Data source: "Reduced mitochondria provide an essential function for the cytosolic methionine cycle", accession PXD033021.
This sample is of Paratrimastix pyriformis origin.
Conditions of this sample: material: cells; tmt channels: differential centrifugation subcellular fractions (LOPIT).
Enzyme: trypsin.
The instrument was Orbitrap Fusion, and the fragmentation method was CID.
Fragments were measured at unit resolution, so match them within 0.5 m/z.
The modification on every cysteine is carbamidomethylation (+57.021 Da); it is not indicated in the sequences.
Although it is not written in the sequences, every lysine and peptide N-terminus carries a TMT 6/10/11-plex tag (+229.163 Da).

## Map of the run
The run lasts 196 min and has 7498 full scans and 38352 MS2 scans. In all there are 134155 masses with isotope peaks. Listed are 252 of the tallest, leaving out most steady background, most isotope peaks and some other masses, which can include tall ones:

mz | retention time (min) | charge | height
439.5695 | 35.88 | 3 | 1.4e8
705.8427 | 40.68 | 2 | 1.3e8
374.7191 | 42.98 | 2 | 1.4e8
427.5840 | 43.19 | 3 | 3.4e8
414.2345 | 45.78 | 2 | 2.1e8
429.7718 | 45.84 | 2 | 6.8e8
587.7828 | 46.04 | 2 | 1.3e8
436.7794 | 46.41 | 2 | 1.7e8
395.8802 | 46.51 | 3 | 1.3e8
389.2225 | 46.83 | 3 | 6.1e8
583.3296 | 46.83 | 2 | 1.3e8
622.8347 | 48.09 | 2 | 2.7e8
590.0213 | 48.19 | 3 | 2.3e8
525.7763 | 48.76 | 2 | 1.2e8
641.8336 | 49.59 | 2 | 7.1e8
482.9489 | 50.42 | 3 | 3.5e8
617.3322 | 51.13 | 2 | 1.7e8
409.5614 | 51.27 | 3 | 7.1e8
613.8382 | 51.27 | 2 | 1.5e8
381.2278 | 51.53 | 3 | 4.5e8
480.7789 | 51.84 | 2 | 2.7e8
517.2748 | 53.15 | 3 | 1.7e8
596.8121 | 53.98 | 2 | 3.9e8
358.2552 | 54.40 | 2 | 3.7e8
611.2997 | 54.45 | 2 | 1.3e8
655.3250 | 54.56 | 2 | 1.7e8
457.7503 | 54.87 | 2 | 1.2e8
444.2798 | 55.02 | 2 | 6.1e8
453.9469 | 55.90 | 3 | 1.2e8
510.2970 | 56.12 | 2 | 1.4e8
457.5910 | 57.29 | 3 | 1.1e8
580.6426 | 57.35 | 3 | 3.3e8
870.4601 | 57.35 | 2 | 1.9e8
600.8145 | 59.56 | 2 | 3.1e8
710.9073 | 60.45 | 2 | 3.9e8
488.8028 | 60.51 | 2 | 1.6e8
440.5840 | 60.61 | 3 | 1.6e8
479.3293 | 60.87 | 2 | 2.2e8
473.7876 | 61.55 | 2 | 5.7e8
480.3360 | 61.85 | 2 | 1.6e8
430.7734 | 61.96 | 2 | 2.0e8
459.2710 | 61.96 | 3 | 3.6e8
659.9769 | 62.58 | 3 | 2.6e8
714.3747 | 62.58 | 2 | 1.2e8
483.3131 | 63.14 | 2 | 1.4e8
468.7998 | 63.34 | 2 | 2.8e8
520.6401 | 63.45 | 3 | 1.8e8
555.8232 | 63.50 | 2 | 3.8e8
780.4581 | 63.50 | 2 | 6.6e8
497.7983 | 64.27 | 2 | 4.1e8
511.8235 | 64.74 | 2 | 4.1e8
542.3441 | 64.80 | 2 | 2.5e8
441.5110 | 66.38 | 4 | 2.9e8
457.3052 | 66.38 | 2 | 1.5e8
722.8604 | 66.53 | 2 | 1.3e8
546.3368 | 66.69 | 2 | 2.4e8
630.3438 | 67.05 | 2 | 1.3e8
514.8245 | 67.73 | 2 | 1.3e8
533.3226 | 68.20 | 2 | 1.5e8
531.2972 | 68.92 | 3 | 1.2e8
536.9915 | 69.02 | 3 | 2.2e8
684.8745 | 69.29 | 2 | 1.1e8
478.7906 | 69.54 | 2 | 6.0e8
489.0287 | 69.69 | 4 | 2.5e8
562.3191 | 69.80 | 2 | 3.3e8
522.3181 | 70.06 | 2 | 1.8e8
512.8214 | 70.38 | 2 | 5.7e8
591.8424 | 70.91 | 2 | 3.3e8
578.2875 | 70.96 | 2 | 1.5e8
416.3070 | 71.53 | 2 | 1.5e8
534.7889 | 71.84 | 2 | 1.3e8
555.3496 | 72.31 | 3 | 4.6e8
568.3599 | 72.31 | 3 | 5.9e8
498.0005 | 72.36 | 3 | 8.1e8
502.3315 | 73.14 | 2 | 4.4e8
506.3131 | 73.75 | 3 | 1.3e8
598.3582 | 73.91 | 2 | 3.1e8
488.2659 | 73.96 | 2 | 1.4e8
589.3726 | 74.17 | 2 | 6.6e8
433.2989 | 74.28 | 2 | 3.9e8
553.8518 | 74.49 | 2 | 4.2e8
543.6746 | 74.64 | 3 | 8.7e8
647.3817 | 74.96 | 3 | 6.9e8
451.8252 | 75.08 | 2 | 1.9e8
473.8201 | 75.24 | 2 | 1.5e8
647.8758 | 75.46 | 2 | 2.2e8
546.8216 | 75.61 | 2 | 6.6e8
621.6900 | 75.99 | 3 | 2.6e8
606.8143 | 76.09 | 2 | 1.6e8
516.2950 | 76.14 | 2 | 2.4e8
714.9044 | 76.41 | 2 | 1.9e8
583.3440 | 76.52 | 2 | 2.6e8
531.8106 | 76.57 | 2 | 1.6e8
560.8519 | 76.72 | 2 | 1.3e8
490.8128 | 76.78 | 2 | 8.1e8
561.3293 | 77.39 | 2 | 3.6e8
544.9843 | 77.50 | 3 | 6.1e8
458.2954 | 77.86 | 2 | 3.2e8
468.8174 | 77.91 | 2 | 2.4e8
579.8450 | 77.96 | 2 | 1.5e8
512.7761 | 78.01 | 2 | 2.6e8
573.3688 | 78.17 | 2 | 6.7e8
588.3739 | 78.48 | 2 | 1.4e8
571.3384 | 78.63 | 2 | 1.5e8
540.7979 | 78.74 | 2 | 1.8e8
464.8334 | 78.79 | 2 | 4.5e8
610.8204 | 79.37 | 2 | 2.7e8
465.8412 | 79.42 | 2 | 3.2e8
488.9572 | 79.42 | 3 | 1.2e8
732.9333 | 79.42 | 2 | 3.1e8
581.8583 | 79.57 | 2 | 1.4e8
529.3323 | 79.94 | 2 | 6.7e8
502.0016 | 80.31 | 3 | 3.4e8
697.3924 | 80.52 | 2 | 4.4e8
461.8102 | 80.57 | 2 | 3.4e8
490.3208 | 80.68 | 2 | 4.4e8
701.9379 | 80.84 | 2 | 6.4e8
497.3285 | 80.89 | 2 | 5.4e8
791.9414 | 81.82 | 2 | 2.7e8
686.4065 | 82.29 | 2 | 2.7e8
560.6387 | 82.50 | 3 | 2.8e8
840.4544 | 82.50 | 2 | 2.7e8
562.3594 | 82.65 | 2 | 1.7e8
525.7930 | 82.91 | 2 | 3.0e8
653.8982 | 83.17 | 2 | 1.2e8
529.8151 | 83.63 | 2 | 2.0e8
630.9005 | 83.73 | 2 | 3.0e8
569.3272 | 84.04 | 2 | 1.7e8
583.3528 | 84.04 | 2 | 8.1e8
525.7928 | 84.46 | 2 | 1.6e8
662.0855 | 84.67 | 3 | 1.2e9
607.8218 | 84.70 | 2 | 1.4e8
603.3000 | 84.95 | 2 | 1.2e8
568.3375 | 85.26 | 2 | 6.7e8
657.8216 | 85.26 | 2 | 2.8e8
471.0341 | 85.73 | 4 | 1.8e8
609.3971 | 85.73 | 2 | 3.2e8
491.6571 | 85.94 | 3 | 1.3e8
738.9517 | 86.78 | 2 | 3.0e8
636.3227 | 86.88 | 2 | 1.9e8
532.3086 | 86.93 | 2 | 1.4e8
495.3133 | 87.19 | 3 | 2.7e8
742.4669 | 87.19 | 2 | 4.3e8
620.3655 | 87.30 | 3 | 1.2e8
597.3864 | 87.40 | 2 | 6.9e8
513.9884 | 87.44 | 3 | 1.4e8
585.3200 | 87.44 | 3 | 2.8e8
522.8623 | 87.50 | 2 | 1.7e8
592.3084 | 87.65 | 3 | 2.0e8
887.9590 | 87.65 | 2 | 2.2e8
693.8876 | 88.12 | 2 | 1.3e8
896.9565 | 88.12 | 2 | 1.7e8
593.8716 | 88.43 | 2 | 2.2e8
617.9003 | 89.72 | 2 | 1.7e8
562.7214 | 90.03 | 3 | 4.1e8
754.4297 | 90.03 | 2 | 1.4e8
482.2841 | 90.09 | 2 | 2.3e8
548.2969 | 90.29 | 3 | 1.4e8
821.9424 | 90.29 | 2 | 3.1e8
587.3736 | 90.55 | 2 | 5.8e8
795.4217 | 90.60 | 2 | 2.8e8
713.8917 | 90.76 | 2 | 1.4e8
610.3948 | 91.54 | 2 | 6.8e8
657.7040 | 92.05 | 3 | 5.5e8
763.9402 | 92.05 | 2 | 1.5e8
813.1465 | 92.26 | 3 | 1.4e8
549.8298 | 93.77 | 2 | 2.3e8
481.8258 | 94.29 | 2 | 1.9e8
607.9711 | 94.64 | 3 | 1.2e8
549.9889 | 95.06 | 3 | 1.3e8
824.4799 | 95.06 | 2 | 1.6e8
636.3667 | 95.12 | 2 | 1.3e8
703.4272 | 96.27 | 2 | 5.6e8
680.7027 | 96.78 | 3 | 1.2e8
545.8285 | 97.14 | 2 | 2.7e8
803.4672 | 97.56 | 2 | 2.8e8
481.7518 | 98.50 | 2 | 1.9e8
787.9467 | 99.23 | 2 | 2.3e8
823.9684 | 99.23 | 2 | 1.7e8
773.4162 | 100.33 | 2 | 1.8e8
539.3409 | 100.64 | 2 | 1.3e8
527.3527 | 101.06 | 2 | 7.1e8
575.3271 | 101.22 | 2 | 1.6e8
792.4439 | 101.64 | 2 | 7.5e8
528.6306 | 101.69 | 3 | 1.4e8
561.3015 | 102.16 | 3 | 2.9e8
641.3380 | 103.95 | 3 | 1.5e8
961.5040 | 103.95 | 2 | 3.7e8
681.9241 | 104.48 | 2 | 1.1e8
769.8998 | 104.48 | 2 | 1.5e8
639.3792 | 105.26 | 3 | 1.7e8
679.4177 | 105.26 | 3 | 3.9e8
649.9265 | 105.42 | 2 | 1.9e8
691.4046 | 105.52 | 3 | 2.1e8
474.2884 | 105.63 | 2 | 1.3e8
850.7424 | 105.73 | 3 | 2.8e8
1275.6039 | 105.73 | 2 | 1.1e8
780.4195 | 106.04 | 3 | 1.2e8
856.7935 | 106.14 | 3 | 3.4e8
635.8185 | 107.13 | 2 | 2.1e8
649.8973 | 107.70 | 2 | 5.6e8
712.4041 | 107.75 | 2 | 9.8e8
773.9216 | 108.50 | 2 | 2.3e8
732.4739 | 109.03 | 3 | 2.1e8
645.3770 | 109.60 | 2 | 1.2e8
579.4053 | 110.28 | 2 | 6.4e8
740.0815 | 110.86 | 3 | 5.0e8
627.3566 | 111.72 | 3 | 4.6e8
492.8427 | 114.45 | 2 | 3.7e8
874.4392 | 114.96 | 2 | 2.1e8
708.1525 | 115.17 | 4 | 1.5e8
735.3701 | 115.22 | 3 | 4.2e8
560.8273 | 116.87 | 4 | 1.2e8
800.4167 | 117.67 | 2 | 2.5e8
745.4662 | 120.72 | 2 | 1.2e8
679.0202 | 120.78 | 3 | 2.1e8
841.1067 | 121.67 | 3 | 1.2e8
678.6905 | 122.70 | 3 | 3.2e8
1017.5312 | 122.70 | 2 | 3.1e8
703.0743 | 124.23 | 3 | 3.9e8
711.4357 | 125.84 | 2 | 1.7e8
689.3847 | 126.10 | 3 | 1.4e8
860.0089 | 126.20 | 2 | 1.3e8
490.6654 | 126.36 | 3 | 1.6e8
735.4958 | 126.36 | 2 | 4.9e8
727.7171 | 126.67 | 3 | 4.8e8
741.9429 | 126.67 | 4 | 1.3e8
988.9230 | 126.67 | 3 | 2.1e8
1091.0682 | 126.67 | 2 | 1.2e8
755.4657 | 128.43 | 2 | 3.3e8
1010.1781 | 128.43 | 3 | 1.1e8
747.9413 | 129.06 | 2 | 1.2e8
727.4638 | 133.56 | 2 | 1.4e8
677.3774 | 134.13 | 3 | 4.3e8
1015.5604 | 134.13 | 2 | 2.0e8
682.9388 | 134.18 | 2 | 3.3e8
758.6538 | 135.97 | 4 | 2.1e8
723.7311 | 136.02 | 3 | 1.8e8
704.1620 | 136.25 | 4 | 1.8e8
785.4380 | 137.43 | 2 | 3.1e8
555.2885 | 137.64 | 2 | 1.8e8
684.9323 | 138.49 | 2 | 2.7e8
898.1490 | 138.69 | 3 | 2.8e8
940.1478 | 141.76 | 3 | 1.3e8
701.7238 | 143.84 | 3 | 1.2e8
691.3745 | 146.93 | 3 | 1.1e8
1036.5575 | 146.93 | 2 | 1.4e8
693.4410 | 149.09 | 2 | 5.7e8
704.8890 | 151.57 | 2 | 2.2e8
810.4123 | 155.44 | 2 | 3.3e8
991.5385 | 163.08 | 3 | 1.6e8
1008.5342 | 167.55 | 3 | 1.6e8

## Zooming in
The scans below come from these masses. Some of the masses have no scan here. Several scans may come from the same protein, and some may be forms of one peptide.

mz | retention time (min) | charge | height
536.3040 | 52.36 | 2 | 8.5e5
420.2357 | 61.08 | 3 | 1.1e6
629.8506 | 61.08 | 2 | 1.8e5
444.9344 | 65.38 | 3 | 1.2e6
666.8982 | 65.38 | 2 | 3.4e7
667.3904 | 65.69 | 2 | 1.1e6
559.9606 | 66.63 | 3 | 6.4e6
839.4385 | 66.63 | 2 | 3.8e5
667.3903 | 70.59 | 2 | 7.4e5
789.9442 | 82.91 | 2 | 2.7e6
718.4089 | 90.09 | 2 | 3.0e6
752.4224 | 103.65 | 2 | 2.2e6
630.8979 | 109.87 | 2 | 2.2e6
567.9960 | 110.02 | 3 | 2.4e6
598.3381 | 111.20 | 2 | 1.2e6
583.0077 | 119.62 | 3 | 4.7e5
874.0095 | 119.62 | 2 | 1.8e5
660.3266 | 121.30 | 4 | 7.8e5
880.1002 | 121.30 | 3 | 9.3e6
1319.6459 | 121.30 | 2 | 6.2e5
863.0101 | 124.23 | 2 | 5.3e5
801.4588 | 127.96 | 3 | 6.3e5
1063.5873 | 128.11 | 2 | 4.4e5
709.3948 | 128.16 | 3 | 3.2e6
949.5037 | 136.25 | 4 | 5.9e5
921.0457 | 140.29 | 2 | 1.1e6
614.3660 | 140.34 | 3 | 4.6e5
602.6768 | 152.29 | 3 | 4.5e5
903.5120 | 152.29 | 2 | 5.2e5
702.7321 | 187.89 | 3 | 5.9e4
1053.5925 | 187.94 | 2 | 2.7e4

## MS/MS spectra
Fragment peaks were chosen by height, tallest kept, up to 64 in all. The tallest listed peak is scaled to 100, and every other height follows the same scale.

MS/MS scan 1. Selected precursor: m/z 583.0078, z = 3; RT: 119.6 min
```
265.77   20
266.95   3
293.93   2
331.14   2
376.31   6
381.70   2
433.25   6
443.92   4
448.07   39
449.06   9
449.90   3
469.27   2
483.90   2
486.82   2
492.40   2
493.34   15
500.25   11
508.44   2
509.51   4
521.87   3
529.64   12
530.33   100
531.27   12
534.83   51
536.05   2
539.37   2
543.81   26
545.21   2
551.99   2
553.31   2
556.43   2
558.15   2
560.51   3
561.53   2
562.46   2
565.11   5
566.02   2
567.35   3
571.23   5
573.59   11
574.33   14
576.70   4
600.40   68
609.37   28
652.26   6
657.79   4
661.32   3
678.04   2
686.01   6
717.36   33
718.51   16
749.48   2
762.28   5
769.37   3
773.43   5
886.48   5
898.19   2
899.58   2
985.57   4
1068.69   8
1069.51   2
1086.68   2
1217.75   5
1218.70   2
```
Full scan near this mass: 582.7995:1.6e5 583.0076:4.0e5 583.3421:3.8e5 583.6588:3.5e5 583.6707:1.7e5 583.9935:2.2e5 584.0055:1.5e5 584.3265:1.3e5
Peak assignments: y3+ 530.33; b9-H2O++ 600.40; b8-H2O++ 534.83; b9++ 609.37; y3++ 265.77; b7++ 493.34; y3+ isotope 531.27; b8-H2O+ 1068.69; y2+ 433.25; y1+ 376.31; b9+ 1217.75; b6+ 886.48; b5+ 773.43; b6++ 443.92; b10++ 657.79; b7+ 985.57; y4+ 661.32; y5++ 381.70; b8-H2O+ isotope 1069.51; b8+ 1086.68; y9+ 1218.70
Candidate sequences:
* VLSDELVTMPGK (confident)
Source protein: Exportin 5 (PAPYR_5559, A0ABQ8UH65)

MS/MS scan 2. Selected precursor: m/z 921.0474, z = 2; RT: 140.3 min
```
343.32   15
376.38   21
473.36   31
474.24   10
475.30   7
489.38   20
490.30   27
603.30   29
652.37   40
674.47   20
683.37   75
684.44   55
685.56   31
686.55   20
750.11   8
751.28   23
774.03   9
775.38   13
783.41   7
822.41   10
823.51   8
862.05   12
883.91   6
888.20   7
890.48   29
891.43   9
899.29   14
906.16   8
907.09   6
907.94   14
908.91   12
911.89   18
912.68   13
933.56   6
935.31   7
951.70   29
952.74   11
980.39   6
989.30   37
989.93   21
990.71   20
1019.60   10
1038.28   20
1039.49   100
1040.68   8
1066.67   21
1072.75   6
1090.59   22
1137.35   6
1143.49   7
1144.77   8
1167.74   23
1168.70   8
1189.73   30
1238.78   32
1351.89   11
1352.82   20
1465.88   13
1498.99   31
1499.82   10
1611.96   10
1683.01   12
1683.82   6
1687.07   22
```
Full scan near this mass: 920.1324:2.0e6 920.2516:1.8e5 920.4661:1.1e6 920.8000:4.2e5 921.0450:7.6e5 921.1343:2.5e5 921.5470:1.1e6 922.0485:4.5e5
Peak assignments: y3+ 652.37; y9+ 1238.78; y11+ 1498.99; b9+ 1189.73; b3+ 603.30; b6+ 890.48; y6+ 951.70; b2+ 490.30; y8+ 1167.74; b8+ 1090.59; y1+ 376.38; y7+ 1066.67; y2+ 489.38; b10+ 1352.82; b4+ 674.47; b1+ 343.32; b5+ 775.38; b11+ 1465.88; y10+ 1351.89; y6+ isotope 952.74; b7+ 1019.60; y11+ isotope 1499.82; y5+ 822.41; b6+ isotope 891.43; y11++ 750.11; y8+ isotope 1168.70; y6-H2O+ 933.56; b8-H2O+ 1072.75
Candidate sequences:
* LFLATDEAVYLK (confident)
Source protein: Rhamnogalacturonan II specific xylosyltransferase (PAPYR_10052, A0ABQ8UCM2)

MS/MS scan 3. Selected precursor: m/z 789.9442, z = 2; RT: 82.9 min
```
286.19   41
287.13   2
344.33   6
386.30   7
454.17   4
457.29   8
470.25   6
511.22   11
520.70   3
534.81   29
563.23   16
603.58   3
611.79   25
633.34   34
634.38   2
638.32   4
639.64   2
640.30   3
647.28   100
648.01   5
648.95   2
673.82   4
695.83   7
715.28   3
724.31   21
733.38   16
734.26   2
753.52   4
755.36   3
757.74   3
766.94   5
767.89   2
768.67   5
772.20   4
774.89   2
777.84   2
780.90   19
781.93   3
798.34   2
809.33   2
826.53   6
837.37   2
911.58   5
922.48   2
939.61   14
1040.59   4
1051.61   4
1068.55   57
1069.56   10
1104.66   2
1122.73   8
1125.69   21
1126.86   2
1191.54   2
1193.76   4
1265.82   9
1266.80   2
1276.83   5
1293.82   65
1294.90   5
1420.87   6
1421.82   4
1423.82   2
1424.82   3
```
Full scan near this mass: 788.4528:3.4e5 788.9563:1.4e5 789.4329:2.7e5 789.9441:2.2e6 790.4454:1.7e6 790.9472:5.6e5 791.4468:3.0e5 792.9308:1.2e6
Peak assignments: b12++ 647.28; b12+ 1293.82; b9+ 1068.55; y3+ 286.19; b9++ 534.81; b11++ or b4+ 611.79; b14++ 724.31; b10+ 1125.69; p-H2O++ 780.90; b10++ 563.23; b8+ 939.61; y6+ 511.22; b9+ isotope 1069.56; a12+ 1265.82; y13+ 1122.73; b2+ 457.29; b1+ 386.30; b7+ 826.53; b12+ isotope 1294.90; b12-NH3+ 1276.83; y8+ 753.52; b9-NH3+ 1051.61; y14+ 1193.76; y5+ 454.17; b6+ 755.36; b10+ isotope 1126.86; b8-NH3+ 922.48; y13-H2O+ 1104.66
Candidate sequences:
* RAPGGSALEGPAPGL (confident)
Source protein: Ectonucleoside triphosphate diphosphohydrolase 1 (PAPYR_5745, A0ABQ8UH14)

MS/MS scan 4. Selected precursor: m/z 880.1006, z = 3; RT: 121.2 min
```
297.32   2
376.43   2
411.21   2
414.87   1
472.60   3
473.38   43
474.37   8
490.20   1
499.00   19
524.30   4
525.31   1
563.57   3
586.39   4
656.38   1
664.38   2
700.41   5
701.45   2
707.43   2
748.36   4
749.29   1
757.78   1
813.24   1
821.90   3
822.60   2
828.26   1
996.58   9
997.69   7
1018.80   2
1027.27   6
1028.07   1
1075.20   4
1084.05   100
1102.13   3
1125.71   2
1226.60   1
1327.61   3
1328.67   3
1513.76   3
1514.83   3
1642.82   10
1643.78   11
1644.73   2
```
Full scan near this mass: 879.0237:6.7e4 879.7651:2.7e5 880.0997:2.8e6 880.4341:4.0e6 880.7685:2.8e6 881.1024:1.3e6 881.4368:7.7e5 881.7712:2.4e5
Peak assignments: y2+ 473.38; y7++ or b7++ 499.00; y12+ or b12+ 1642.82; y7+ or b7+ 996.58; y2+ isotope 474.37; b16++ 1027.27; y4+ 700.41; b11-H2O++ 748.36; y3+ 586.39; y8++ 563.57; b11+ isotope 1514.83; b11+ 1513.76; b10+ 1327.61; b4+ 707.43; y1+ 376.43; y4+ isotope 701.45; y8+ 1125.71; b9+ 1226.60
Candidate sequences:
* WAGYSSDDDTWEPAQNIPK (confident)
Source protein: Chromo domain-containing protein (PAPYR_5043, A0ABQ8UIE8)

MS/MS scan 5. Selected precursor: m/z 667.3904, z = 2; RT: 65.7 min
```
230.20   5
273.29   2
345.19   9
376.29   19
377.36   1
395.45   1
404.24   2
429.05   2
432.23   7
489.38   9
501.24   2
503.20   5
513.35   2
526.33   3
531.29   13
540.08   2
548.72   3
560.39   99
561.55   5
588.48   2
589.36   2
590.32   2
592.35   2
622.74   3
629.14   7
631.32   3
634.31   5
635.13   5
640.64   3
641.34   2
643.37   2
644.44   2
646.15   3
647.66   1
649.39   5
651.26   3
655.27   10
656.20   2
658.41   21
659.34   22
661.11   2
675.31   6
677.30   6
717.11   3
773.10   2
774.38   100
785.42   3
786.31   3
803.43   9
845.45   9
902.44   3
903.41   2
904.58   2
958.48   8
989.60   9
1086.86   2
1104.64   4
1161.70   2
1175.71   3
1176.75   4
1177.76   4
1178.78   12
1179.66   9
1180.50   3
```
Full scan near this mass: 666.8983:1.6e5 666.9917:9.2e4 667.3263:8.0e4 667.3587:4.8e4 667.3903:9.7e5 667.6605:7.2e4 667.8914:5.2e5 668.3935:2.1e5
Peak assignments: b5+ 774.38; y3+ 560.39; b4+ 659.34; y1+ 376.29; b3+ 531.29; b6+ 845.45; y2+ 489.38; y7+ 989.60; b1+ 345.19; y5+ 803.43; b7+ 958.48; b2+ 432.23; a3+ 503.20; y3+ isotope 561.55; a4+ 631.32; y5-H2O+ 785.42; a2+ 404.24; b4-H2O+ 641.34; y1+ isotope 377.36
Candidate sequences:
* DSVQN[+0.9840]AIK (confident)
Source protein: RNA recognition motif protein (PAPYR_944, A0ABQ8UX42)

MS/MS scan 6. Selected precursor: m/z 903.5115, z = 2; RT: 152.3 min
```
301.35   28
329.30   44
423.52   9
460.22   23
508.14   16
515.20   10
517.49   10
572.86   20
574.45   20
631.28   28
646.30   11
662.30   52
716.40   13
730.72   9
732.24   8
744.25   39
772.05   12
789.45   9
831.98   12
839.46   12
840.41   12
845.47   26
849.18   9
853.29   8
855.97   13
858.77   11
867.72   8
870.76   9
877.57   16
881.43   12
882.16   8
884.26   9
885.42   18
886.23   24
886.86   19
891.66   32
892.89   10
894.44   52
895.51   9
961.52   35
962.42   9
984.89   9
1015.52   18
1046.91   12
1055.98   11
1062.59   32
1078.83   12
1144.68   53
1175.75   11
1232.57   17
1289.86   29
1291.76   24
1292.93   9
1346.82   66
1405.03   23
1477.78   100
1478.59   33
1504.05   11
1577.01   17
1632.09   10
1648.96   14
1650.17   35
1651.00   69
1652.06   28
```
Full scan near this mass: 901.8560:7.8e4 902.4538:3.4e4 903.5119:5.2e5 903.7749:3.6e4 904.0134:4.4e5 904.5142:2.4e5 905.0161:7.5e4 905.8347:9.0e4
Peak assignments: y15+ 1477.78; y14+ 1346.82; b10+ 1144.68; y6+ 662.30; p-H2O++ 894.44; b1+ 329.30; b6+ 744.25; y9+ 961.52; y15+ isotope 1478.59; y10+ 1062.59; y13+ 1289.86; b5+ 631.28; a1+ 301.35; b7+ 845.47; b11+ 1291.76; b2+ 460.22; b4+ 574.45; b9+ 1015.52; y12+ 1232.57; a6+ 716.40; y11+ 1175.75; b15+ 1632.09; b3+ 517.49; y5+ 515.20; b11+ isotope 1292.93; y9+ isotope 962.42
Candidate sequences:
* VMGGGLTGLEFLVGAR (confident)
Source protein: Actin (PAPYR_6621, A0ABQ8UHA1)

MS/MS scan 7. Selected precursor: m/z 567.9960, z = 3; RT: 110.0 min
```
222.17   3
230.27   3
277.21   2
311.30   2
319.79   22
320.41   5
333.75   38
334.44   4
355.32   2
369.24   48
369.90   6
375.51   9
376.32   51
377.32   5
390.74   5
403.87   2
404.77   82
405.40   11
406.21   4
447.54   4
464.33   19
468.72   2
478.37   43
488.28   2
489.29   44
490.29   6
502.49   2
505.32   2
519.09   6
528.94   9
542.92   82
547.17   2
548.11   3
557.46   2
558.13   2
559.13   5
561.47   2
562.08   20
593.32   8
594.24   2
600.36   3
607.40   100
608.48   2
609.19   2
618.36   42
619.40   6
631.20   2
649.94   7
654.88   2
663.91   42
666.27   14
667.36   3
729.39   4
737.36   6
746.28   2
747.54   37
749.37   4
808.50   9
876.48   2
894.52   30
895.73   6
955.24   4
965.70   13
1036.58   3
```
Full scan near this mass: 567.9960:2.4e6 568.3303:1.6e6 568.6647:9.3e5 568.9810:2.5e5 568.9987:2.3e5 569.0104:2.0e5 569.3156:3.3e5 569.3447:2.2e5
Peak assignments: b8++ 607.40; b5++ 404.77; b7++ 542.92; y1+ 376.32; b4++ 369.24; y2+ 489.29; b6++ 478.37; b9++ 663.91; y3+ 618.36; b3++ 333.75; y4+ 747.54; y5+ 894.52; p-H2O+++ 562.08; b3+ 666.27; y6+ 965.70; b5+ 808.50; y3+ isotope 619.40; y2+ isotope 490.29; b4+ 737.36; y7++ 519.09; y1+ isotope 377.32; y4-H2O+ 729.39; y3-H2O+ 600.36; b3+ isotope 667.36; y7+ 1036.58
Candidate sequences:
* IWHAAFEELK (confident)
Source protein: Actin (PAPYR_6621, A0ABQ8UHA1)

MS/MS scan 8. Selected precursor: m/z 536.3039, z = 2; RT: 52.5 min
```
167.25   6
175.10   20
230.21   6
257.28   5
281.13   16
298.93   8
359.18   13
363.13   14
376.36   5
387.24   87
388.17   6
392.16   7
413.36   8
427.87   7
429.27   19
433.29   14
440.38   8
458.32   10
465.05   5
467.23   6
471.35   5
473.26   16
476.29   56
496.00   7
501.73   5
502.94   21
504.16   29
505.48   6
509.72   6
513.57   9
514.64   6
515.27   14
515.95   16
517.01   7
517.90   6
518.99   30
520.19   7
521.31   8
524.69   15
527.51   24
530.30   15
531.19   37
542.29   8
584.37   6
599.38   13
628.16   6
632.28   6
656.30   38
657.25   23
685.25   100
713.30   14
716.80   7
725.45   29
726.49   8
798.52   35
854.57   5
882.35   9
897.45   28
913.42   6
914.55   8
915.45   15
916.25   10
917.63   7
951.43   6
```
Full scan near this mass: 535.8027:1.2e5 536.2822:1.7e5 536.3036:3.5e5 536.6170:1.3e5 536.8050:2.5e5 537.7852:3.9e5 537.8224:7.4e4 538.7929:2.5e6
Peak assignments: b4+ 685.25; y3+ 387.24; b5+ 798.52; b6+ 897.45; p-H2O++ 527.51; y1+ 175.10; b2+ 473.26; y6+ 713.30; y5+ 599.38; b1+ 359.18; a3+ 542.29; y3+ isotope 388.17
Candidate sequences:
* ENPDIVR (tentative)
Source protein: Exportin 5 (PAPYR_5559, A0ABQ8UH65), if the peptide is right

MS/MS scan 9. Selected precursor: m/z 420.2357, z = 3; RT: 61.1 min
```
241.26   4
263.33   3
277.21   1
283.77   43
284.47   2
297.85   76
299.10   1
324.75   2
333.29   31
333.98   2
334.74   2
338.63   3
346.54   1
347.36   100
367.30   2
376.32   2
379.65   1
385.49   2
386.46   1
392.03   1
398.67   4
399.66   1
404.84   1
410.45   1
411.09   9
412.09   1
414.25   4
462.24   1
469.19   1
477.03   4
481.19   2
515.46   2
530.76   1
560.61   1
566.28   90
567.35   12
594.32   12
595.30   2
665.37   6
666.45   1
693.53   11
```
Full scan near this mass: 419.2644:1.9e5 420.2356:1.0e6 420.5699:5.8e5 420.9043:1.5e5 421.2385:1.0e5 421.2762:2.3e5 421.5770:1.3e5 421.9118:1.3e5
Peak assignments: b4++ 347.36; y4+ 566.28; b3++ 297.85; y4++ 283.77; y5++ 333.29; b3+ 594.32; y4+ isotope 567.35; b4+ 693.53; y5+ 665.37; b2++ 241.26; b2+ 481.19; b1+ 367.30; b3+ isotope 595.30; y5+ isotope 666.45
Candidate sequences:
* HNLVPMYR (confident)
Source protein: Glycoside hydrolase (PAPYR_1155, A0ABQ8US91)

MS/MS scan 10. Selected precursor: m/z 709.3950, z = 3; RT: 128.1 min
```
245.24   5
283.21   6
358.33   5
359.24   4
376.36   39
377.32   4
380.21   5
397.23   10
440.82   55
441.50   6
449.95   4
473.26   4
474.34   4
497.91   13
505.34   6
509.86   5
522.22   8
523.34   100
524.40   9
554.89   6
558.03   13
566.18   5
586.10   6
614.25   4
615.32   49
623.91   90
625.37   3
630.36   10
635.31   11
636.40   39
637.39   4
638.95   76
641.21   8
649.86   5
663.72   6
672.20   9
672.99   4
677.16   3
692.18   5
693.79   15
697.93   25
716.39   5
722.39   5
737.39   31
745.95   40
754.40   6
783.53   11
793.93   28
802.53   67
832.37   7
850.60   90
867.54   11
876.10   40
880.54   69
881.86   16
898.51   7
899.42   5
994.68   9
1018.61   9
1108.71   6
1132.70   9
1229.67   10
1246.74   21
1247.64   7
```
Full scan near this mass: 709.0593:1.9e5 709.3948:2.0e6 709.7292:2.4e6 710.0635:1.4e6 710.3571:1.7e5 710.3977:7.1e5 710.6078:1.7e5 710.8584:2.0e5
Peak assignments: y2+ 523.34; b9++ 623.91; b5+ 850.60; y9++ 638.95; y5+ 880.54; b12++ 802.53; y5++ 440.82; b13++ 876.10; b11++ 745.95; y1+ 376.36; y3+ 636.40; b9+ 1246.74; y6++ 497.91; b8-H2O++ 558.03; y4+ 783.53; b3+ 635.31; b9-NH3+ 1229.67; y2+ isotope 524.40; b8+ 1132.70; y6+ 994.68; b7+ 1018.61; b10++ 672.20; b2+ 522.22; b5-H2O+ 832.37; b9+ isotope 1247.64; y7++ 554.89; y7+ 1108.71; b7++ 509.86; b4+ 722.39; y1-H2O+ 358.33; y3+ isotope 637.39; y1+ isotope 377.32
Candidate sequences:
* EYLSQPANNPFLFK (confident)
Source protein: Ectonucleoside triphosphate diphosphohydrolase 1 (PAPYR_5745, A0ABQ8UH14)

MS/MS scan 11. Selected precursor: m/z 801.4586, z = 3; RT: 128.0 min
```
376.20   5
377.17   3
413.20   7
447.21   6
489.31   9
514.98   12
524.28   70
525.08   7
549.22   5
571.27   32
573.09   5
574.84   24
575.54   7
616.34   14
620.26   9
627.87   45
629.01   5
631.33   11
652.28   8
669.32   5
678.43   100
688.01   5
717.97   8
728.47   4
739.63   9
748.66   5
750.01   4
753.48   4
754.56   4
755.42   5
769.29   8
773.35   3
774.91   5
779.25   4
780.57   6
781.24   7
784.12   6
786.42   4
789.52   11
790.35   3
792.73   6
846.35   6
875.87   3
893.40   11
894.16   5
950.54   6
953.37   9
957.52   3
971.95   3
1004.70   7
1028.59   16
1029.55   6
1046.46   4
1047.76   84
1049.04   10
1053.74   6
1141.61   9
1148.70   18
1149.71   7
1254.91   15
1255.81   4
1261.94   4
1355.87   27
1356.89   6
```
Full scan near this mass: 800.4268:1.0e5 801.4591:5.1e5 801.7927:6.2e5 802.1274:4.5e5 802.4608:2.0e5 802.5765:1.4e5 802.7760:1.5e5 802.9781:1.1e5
Peak assignments: b11++ 678.43; y8+ 1047.76; y8++ 524.28; b10++ 627.87; b9++ 571.27; b11+ 1355.87; y9++ 574.84; y9+ 1148.70; b8+ 1028.59; b10+ 1254.91; b4+ 616.34; b8++ 514.98; y10++ 631.33; y6+ 893.40; b9+ 1141.61; y4+ 739.63; y2+ 489.31; b12-H2O++ 717.97; y3+ 652.28; y9+ isotope 1149.71; y13++ 781.24; y7+ 950.54; y1+ 376.20; b13++ 755.42; y11++ 688.01; b10+ isotope 1255.81; y10+ 1261.94; b17++ 957.52
Candidate sequences:
* ITTAPEADIITPGPGSYLK (confident)
Source protein: Uncharacterized protein (PAPYR_5076, A0ABQ8UIG9)

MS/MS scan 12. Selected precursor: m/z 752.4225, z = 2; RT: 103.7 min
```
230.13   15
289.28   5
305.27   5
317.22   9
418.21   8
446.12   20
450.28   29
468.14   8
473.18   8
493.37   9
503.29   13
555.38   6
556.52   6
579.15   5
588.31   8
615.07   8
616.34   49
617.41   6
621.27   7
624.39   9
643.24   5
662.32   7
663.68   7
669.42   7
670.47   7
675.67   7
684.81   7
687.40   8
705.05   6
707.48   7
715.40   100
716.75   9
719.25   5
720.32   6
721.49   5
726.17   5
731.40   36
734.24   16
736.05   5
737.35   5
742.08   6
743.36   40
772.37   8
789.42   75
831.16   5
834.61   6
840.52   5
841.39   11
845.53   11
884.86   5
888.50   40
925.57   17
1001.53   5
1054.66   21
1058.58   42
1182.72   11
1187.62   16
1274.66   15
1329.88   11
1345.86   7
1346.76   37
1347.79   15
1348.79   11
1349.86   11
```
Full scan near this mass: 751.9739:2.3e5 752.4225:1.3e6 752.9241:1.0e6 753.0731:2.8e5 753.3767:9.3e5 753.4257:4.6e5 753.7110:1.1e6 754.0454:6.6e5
Peak assignments: b5+ 715.40; y6+ 789.42; b4+ 616.34; p-H2O++ 743.36; y7+ 888.50; b7+ 925.57; b3+ 503.29; b9+ 1182.72; a1+ 317.22; y6-NH3+ 772.37; a4+ 588.31; a5+ 687.40; b4+ isotope 617.41; y8+ 1001.53; y4+ 579.15
Candidate sequences:
* DASLVPLQEFR (leaning)
* DASLVPLEQFR (doubtful)
The order of two neighbouring residues is in doubt.
Source protein: Uncharacterized protein (PAPYR_9566, A0ABQ8U832), if the peptide is right

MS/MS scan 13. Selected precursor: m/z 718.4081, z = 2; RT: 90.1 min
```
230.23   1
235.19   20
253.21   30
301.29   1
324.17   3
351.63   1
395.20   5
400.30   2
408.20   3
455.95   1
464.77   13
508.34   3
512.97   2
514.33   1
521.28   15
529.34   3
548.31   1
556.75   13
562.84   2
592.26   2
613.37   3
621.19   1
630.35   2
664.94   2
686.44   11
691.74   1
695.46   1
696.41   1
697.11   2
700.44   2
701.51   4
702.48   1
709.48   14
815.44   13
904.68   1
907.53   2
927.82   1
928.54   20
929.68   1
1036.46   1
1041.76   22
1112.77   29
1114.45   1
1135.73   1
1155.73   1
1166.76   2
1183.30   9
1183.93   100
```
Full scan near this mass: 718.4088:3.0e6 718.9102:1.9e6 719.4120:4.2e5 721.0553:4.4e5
Peak assignments: b10+ 1183.93; y2+ 253.21; b9+ 1112.77; b8+ 1041.76; b7+ 928.54; y2-H2O+ 235.19; p-H2O++ 709.48; b6+ 815.44; y4+ 395.20; b5+ 701.51; y5+ 508.34; y3+ 324.17; b3+ 529.34; b4-NH3+ 613.37; b2+ 400.30; b5+ isotope 702.48; b7+ isotope 929.68
Candidate sequences:
* AVETANIIAAPH (confident)
Source protein: Histidine phosphatase family protein (PAPYR_4111, A0ABQ8UPT9)

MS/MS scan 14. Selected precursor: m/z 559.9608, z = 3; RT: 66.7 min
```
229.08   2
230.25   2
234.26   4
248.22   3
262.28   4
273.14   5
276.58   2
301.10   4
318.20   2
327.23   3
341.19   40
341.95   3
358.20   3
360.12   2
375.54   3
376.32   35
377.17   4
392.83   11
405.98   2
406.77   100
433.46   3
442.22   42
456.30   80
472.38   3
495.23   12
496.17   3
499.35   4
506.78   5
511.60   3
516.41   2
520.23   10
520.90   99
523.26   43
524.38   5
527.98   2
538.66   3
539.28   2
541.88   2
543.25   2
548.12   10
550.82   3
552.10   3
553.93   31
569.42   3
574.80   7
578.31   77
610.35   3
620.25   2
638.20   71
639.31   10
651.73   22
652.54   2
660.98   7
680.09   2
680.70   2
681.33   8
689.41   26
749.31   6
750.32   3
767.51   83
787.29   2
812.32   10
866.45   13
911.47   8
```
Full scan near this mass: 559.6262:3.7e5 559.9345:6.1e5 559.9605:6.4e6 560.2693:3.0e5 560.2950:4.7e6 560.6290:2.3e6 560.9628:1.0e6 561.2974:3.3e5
Peak assignments: b5++ 406.77; b7++ 520.90; y4+ 767.51; b6++ 456.30; b8++ 578.31; y3+ 638.20; y2+ 523.26; b4++ 341.19; y1+ 376.32; p-H2O+++ 553.93; b9++ 651.73; y5+ 866.45; b2+ 495.23; y3+ isotope 639.31; b5+ 812.32; b6+ 911.47; b4+ 681.33; y9++ 660.98; y6++ 499.35; y1+ isotope 377.17; b2+ isotope 496.17
Candidate sequences:
* QHGEMVEDFK (confident)
Source protein: Rhamnogalacturonan II specific xylosyltransferase (PAPYR_10052, A0ABQ8UCM2)

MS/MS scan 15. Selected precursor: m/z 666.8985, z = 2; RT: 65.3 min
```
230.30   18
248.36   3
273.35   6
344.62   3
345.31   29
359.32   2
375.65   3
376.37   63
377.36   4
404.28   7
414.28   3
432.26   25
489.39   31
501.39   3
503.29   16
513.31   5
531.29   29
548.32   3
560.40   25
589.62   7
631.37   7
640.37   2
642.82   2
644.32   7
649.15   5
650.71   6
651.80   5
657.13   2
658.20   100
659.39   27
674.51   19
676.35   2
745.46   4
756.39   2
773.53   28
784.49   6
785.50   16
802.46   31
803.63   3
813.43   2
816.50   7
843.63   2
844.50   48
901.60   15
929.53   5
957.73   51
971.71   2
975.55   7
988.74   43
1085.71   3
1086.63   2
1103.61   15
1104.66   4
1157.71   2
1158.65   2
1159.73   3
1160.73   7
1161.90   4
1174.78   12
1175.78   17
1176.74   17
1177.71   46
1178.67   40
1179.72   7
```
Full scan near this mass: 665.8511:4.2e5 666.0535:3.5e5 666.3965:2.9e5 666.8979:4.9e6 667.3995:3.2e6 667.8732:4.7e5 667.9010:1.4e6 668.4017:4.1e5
Against scan 5, the neutral mass is about 0.98 Da lighter. Shared peaks include that scan's b1+, b2+, b3+, y1+, y2+ and y3+.
Peak assignments: p-H2O++ 658.20; y1+ 376.37; b7+ 957.73; b6+ 844.50; y7+ 988.74; y5+ 802.46; y2+ 489.39; b3+ 531.29; b1+ 345.31; b5+ 773.53; y3+ 560.40; b2+ 432.26; y4+ 674.51; y5-NH3+ 785.50; a3+ 503.29; y6+ 901.60; a2+ 404.28; a4+ 631.37; a6+ 816.50; y5-H2O+ 784.49; a7+ 929.53; b3-H2O+ 513.31; a5+ 745.46; y1+ isotope 377.36; b2-H2O+ 414.28; y5+ isotope 803.63; y1-NH3+ 359.32; b5-NH3+ 756.39; y7-NH3+ 971.71
Candidate sequences:
* DSVQNAIK (confident)
Source protein: RNA recognition motif protein (PAPYR_944, A0ABQ8UX42)

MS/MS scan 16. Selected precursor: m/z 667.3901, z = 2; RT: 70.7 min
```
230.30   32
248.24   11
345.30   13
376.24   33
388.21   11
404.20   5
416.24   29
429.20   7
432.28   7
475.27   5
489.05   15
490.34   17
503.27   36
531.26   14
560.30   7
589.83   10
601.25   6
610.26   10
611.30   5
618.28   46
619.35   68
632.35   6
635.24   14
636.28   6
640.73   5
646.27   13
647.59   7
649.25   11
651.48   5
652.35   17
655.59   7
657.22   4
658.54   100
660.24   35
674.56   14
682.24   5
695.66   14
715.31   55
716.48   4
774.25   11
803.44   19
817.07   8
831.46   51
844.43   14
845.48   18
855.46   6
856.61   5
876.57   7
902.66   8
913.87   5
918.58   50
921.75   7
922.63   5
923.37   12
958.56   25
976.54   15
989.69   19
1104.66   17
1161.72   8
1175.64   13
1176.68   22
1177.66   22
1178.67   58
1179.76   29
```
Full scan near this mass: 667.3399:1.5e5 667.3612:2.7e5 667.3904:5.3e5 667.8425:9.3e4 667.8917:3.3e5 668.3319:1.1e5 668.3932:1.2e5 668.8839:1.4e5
The same precursor as scan 5, but 5 min later. A modification may sit on another residue here, which would move the fragments between the two sites. The peaks in common include that scan's b3+, b5+, b6+, b7+, y1+, y3+, y5+ and y7+.
Peak assignments: p-H2O++ 658.54; a3+ 503.27; b4+ 660.24; y1+ 376.24; b7+ 958.56; y7+ 989.69; y5+ 803.44; b6+ 845.48; b3+ 531.26; y4+ 674.56; b1+ 345.30; b5+ 774.25; y6+ 902.66; b2+ 432.28; y3+ 560.30; a4+ 632.35; a2+ 404.20
Candidate sequences:
* DSVQ[+0.9840]NAIK (confident)
Source protein: RNA recognition motif protein (PAPYR_944, A0ABQ8UX42)

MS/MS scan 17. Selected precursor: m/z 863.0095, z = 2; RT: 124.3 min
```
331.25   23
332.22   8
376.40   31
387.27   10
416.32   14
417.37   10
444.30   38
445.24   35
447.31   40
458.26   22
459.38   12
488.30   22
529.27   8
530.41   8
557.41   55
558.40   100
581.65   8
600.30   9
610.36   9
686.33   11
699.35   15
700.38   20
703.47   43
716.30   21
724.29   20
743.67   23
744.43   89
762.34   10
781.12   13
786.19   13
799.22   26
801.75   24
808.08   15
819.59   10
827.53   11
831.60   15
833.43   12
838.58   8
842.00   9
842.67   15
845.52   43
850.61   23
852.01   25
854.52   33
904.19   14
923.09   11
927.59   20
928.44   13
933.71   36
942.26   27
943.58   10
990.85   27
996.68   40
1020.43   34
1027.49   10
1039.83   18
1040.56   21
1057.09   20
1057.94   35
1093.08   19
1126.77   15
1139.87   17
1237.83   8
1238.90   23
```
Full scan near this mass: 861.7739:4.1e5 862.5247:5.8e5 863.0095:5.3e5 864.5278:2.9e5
Peak assignments: y12+ 1238.90; y4+ 488.30; y9+ 927.59; b9+ 1039.83; b5+ 699.35; y9+ isotope 928.44; y6+ 686.33; b4+ 600.30; b11+ 1237.83
Candidate sequences:
* AGELVVAGLVVPSER (leaning)
Source protein: Exportin 5 (PAPYR_5559, A0ABQ8UH65), if the peptide is right

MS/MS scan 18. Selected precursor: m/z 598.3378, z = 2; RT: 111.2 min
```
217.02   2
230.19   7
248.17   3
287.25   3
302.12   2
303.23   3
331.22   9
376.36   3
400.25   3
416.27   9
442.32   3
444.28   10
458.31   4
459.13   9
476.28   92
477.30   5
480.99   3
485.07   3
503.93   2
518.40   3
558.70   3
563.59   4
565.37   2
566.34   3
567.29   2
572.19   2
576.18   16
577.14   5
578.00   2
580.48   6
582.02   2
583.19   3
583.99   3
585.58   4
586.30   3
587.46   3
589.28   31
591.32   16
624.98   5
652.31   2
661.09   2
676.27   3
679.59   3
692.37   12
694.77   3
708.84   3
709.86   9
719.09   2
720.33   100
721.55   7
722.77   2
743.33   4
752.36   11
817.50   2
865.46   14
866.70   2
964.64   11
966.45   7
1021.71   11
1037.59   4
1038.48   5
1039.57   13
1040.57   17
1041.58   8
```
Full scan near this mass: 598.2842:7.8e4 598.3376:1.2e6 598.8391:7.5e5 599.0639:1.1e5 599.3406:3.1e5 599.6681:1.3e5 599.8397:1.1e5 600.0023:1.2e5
Peak assignments: b4+ 720.33; y4+ 476.28; p-H2O++ 589.28; b3+ 591.32; y7+ 865.46; a4+ 692.37; y6+ 752.36; b7+ 1021.71; b6+ 964.64; b2+ 444.28; b1+ 331.22; a2+ 416.27; y4+ isotope 477.30; b5+ 817.50
Candidate sequences:
* TLFEPFGR (confident)
Source protein: Calcium homeostasis endoplasmic reticulum protein (PAPYR_3486, A0ABQ8USE0)

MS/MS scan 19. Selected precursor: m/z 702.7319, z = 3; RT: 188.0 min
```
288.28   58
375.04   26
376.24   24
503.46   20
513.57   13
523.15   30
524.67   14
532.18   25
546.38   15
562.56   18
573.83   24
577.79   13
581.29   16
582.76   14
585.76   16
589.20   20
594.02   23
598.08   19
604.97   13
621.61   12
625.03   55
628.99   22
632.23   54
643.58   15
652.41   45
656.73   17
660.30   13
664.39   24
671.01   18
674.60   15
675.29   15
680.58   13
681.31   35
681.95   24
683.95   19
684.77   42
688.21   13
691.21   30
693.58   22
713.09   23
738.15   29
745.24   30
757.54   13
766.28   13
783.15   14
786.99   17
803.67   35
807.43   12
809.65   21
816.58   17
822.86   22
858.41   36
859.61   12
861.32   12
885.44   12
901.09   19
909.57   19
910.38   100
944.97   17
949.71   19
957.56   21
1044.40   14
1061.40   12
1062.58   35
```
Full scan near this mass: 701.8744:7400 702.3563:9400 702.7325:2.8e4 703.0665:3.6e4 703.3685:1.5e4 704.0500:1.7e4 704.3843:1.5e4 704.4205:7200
Peak assignments: b14++ 910.38; y2+ 288.28; b9++ 625.03; y5+ 632.23; y7+ 858.41; b10++ 681.31; b8+ 1062.58; y6+ 745.24; b11++ 738.15; y3+ 375.04; y8+ 1044.40; y7+ isotope 859.61
Candidate sequences:
* YVALDSALWLLEQSLR (fairly confident)
Source protein: Exportin 5 (PAPYR_5559, A0ABQ8UH65)

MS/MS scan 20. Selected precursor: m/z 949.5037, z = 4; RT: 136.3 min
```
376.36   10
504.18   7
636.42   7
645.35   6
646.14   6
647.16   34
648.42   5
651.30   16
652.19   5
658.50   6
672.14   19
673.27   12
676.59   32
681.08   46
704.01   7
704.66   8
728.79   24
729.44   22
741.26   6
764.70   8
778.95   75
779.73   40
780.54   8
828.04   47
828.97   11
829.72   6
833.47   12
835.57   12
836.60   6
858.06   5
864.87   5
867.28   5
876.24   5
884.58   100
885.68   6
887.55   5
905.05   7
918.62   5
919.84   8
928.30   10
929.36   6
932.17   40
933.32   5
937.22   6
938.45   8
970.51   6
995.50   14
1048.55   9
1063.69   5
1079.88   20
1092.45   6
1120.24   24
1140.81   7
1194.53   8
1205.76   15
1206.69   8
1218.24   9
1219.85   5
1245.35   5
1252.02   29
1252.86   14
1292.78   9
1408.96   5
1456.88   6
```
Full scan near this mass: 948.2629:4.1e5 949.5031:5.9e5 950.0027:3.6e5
Peak assignments: b12++ 778.95; b10++ 681.08; y9++ 647.16; b21++ 1252.02; b11++ 729.44; y3+ 651.30; y6+ 995.50; y5+ 835.57; y1+ 376.36; y9+ 1292.78; y2+ 504.18; b2+ 658.50; b9++ 645.35; y5+ isotope 836.60; b14++ 876.24; y3+ isotope 652.19; a5+ 887.55
Candidate sequences:
* KADAATATTAPVPPSATDDFDPSLCALFQK selected as M+1 (confident)
Source protein: Tetratricopeptide repeat domain 4 (PAPYR_5568, A0ABQ8UM97)

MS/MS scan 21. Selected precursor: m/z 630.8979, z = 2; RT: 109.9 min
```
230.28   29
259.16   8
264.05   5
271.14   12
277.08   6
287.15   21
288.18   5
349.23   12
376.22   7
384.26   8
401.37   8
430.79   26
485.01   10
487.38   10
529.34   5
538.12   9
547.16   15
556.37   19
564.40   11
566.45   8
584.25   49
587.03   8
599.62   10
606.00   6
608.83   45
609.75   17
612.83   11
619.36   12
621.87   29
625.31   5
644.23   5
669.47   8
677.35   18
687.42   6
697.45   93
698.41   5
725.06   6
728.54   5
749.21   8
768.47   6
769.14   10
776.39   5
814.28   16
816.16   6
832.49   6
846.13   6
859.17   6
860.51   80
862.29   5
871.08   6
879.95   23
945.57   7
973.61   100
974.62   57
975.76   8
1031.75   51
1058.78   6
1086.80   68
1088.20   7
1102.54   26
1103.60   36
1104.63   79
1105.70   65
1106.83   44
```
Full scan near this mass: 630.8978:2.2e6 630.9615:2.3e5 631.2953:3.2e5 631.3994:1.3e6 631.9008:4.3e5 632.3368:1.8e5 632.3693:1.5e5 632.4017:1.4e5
Peak assignments: b7+ 973.61; b5+ 697.45; b6+ 860.51; b8+ 1086.80; y8+ 974.62; b4+ 584.25; p-H2O++ 621.87; b1+ 287.15; a4+ 556.37; y5+ 677.35; y2-NH3+ 271.14; y4+ 564.40; b4-H2O+ 566.45; y8+ isotope 975.76; y3+ 401.37; a5+ 669.47; a1+ 259.16; a7+ 945.57; a6+ 832.49; a8+ 1058.78; y6+ 776.39; b5+ isotope 698.41; y2+ 288.18
Candidate sequences:
* GPTVIYLIR (confident)
Source protein: Histidine phosphatase family protein (PAPYR_4111, A0ABQ8UPT9)

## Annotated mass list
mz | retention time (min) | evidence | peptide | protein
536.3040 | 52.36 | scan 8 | ENPDIVR (uncertain) | Exportin 5 (A0ABQ8UH65), if the peptide is right
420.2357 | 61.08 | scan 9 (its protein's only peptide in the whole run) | HNLVPMYR | Glycoside hydrolase (A0ABQ8US91) (rests on one peptide)
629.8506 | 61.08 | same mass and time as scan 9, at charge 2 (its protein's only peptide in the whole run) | HNLVPMYR | Glycoside hydrolase (A0ABQ8US91) (rests on one peptide)
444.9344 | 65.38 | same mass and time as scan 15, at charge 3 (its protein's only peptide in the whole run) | DSVQNAIK | RNA recognition motif protein (A0ABQ8UX42) (rests on one peptide)
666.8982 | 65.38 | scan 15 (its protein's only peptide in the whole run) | DSVQNAIK | RNA recognition motif protein (A0ABQ8UX42) (rests on one peptide)
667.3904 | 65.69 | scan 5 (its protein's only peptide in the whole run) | DSVQN[+0.9840]AIK | RNA recognition motif protein (A0ABQ8UX42) (rests on one peptide)
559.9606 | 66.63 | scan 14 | QHGEMVEDFK | Rhamnogalacturonan II specific xylosyltransferase (A0ABQ8UCM2)
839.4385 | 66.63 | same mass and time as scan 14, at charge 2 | QHGEMVEDFK | Rhamnogalacturonan II specific xylosyltransferase (A0ABQ8UCM2)
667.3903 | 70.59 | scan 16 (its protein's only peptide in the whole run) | DSVQ[+0.9840]NAIK | RNA recognition motif protein (A0ABQ8UX42) (rests on one peptide)
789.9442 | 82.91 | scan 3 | RAPGGSALEGPAPGL | Ectonucleoside triphosphate diphosphohydrolase 1 (A0ABQ8UH14)
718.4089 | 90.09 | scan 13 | AVETANIIAAPH | Histidine phosphatase family protein (A0ABQ8UPT9)
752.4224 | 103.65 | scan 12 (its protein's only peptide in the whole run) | DASLVPLQEFR (uncertain) | Uncharacterized protein (A0ABQ8U832), if the peptide is right (rests on one peptide)
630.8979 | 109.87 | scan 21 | GPTVIYLIR | Histidine phosphatase family protein (A0ABQ8UPT9)
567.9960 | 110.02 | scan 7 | IWHAAFEELK | Actin (A0ABQ8UHA1)
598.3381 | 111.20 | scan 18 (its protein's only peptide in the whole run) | TLFEPFGR | Calcium homeostasis endoplasmic reticulum protein (A0ABQ8USE0) (rests on one peptide)
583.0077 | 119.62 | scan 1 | VLSDELVTMPGK | Exportin 5 (A0ABQ8UH65)
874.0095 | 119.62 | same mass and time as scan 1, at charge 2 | VLSDELVTMPGK | Exportin 5 (A0ABQ8UH65)
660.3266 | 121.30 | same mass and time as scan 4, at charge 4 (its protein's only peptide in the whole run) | WAGYSSDDDTWEPAQNIPK | Chromo domain-containing protein (A0ABQ8UIE8) (rests on one peptide)
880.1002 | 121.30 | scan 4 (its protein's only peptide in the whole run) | WAGYSSDDDTWEPAQNIPK | Chromo domain-containing protein (A0ABQ8UIE8) (rests on one peptide)
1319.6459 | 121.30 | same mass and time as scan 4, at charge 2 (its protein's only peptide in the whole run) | WAGYSSDDDTWEPAQNIPK | Chromo domain-containing protein (A0ABQ8UIE8) (rests on one peptide)
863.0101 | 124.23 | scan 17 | AGELVVAGLVVPSER (uncertain) | Exportin 5 (A0ABQ8UH65), if the peptide is right
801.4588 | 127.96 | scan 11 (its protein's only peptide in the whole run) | ITTAPEADIITPGPGSYLK | Uncharacterized protein (A0ABQ8UIG9) (rests on one peptide)
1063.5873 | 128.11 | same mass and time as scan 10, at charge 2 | EYLSQPANNPFLFK | Ectonucleoside triphosphate diphosphohydrolase 1 (A0ABQ8UH14)
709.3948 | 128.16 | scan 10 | EYLSQPANNPFLFK | Ectonucleoside triphosphate diphosphohydrolase 1 (A0ABQ8UH14)
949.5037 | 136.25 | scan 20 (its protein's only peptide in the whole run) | KADAATATTAPVPPSATDDFDPSLCALFQK selected as M+1 | Tetratricopeptide repeat domain 4 (A0ABQ8UM97) (rests on one peptide)
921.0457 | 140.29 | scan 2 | LFLATDEAVYLK | Rhamnogalacturonan II specific xylosyltransferase (A0ABQ8UCM2)
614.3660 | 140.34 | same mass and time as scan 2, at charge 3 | LFLATDEAVYLK | Rhamnogalacturonan II specific xylosyltransferase (A0ABQ8UCM2)
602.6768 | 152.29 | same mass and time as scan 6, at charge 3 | VMGGGLTGLEFLVGAR | Actin (A0ABQ8UHA1)
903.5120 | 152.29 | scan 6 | VMGGGLTGLEFLVGAR | Actin (A0ABQ8UHA1)
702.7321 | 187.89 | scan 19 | YVALDSALWLLEQSLR | Exportin 5 (A0ABQ8UH65)
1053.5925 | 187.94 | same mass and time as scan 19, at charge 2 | YVALDSALWLLEQSLR | Exportin 5 (A0ABQ8UH65)

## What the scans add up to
- Scans 1 and 19: 2 peptides of Exportin 5 (PAPYR_5559, A0ABQ8UH65). These scans cover residues 155-166 and 465-480 of its 1323 residues. Scans 8 and 17 may belong here too.
- Scans 2 and 14: 2 peptides of Rhamnogalacturonan II specific xylosyltransferase (PAPYR_10052, A0ABQ8UCM2). These scans cover residues 703-714 and 826-835 of its 929 residues.
- Scans 3 and 10: 2 peptides of Ectonucleoside triphosphate diphosphohydrolase 1 (PAPYR_5745, A0ABQ8UH14). These scans cover residues 138-151 and 558-572 of its 572 residues.
- Scans 6 and 7: 2 peptides of Actin (PAPYR_6621, A0ABQ8UHA1). These scans cover residues 47-62 and 90-99 of its 310 residues.
- Scans 13 and 21: 2 peptides of Histidine phosphatase family protein (PAPYR_4111, A0ABQ8UPT9). These scans cover residues 12-20 and 71-82 of its 240 residues.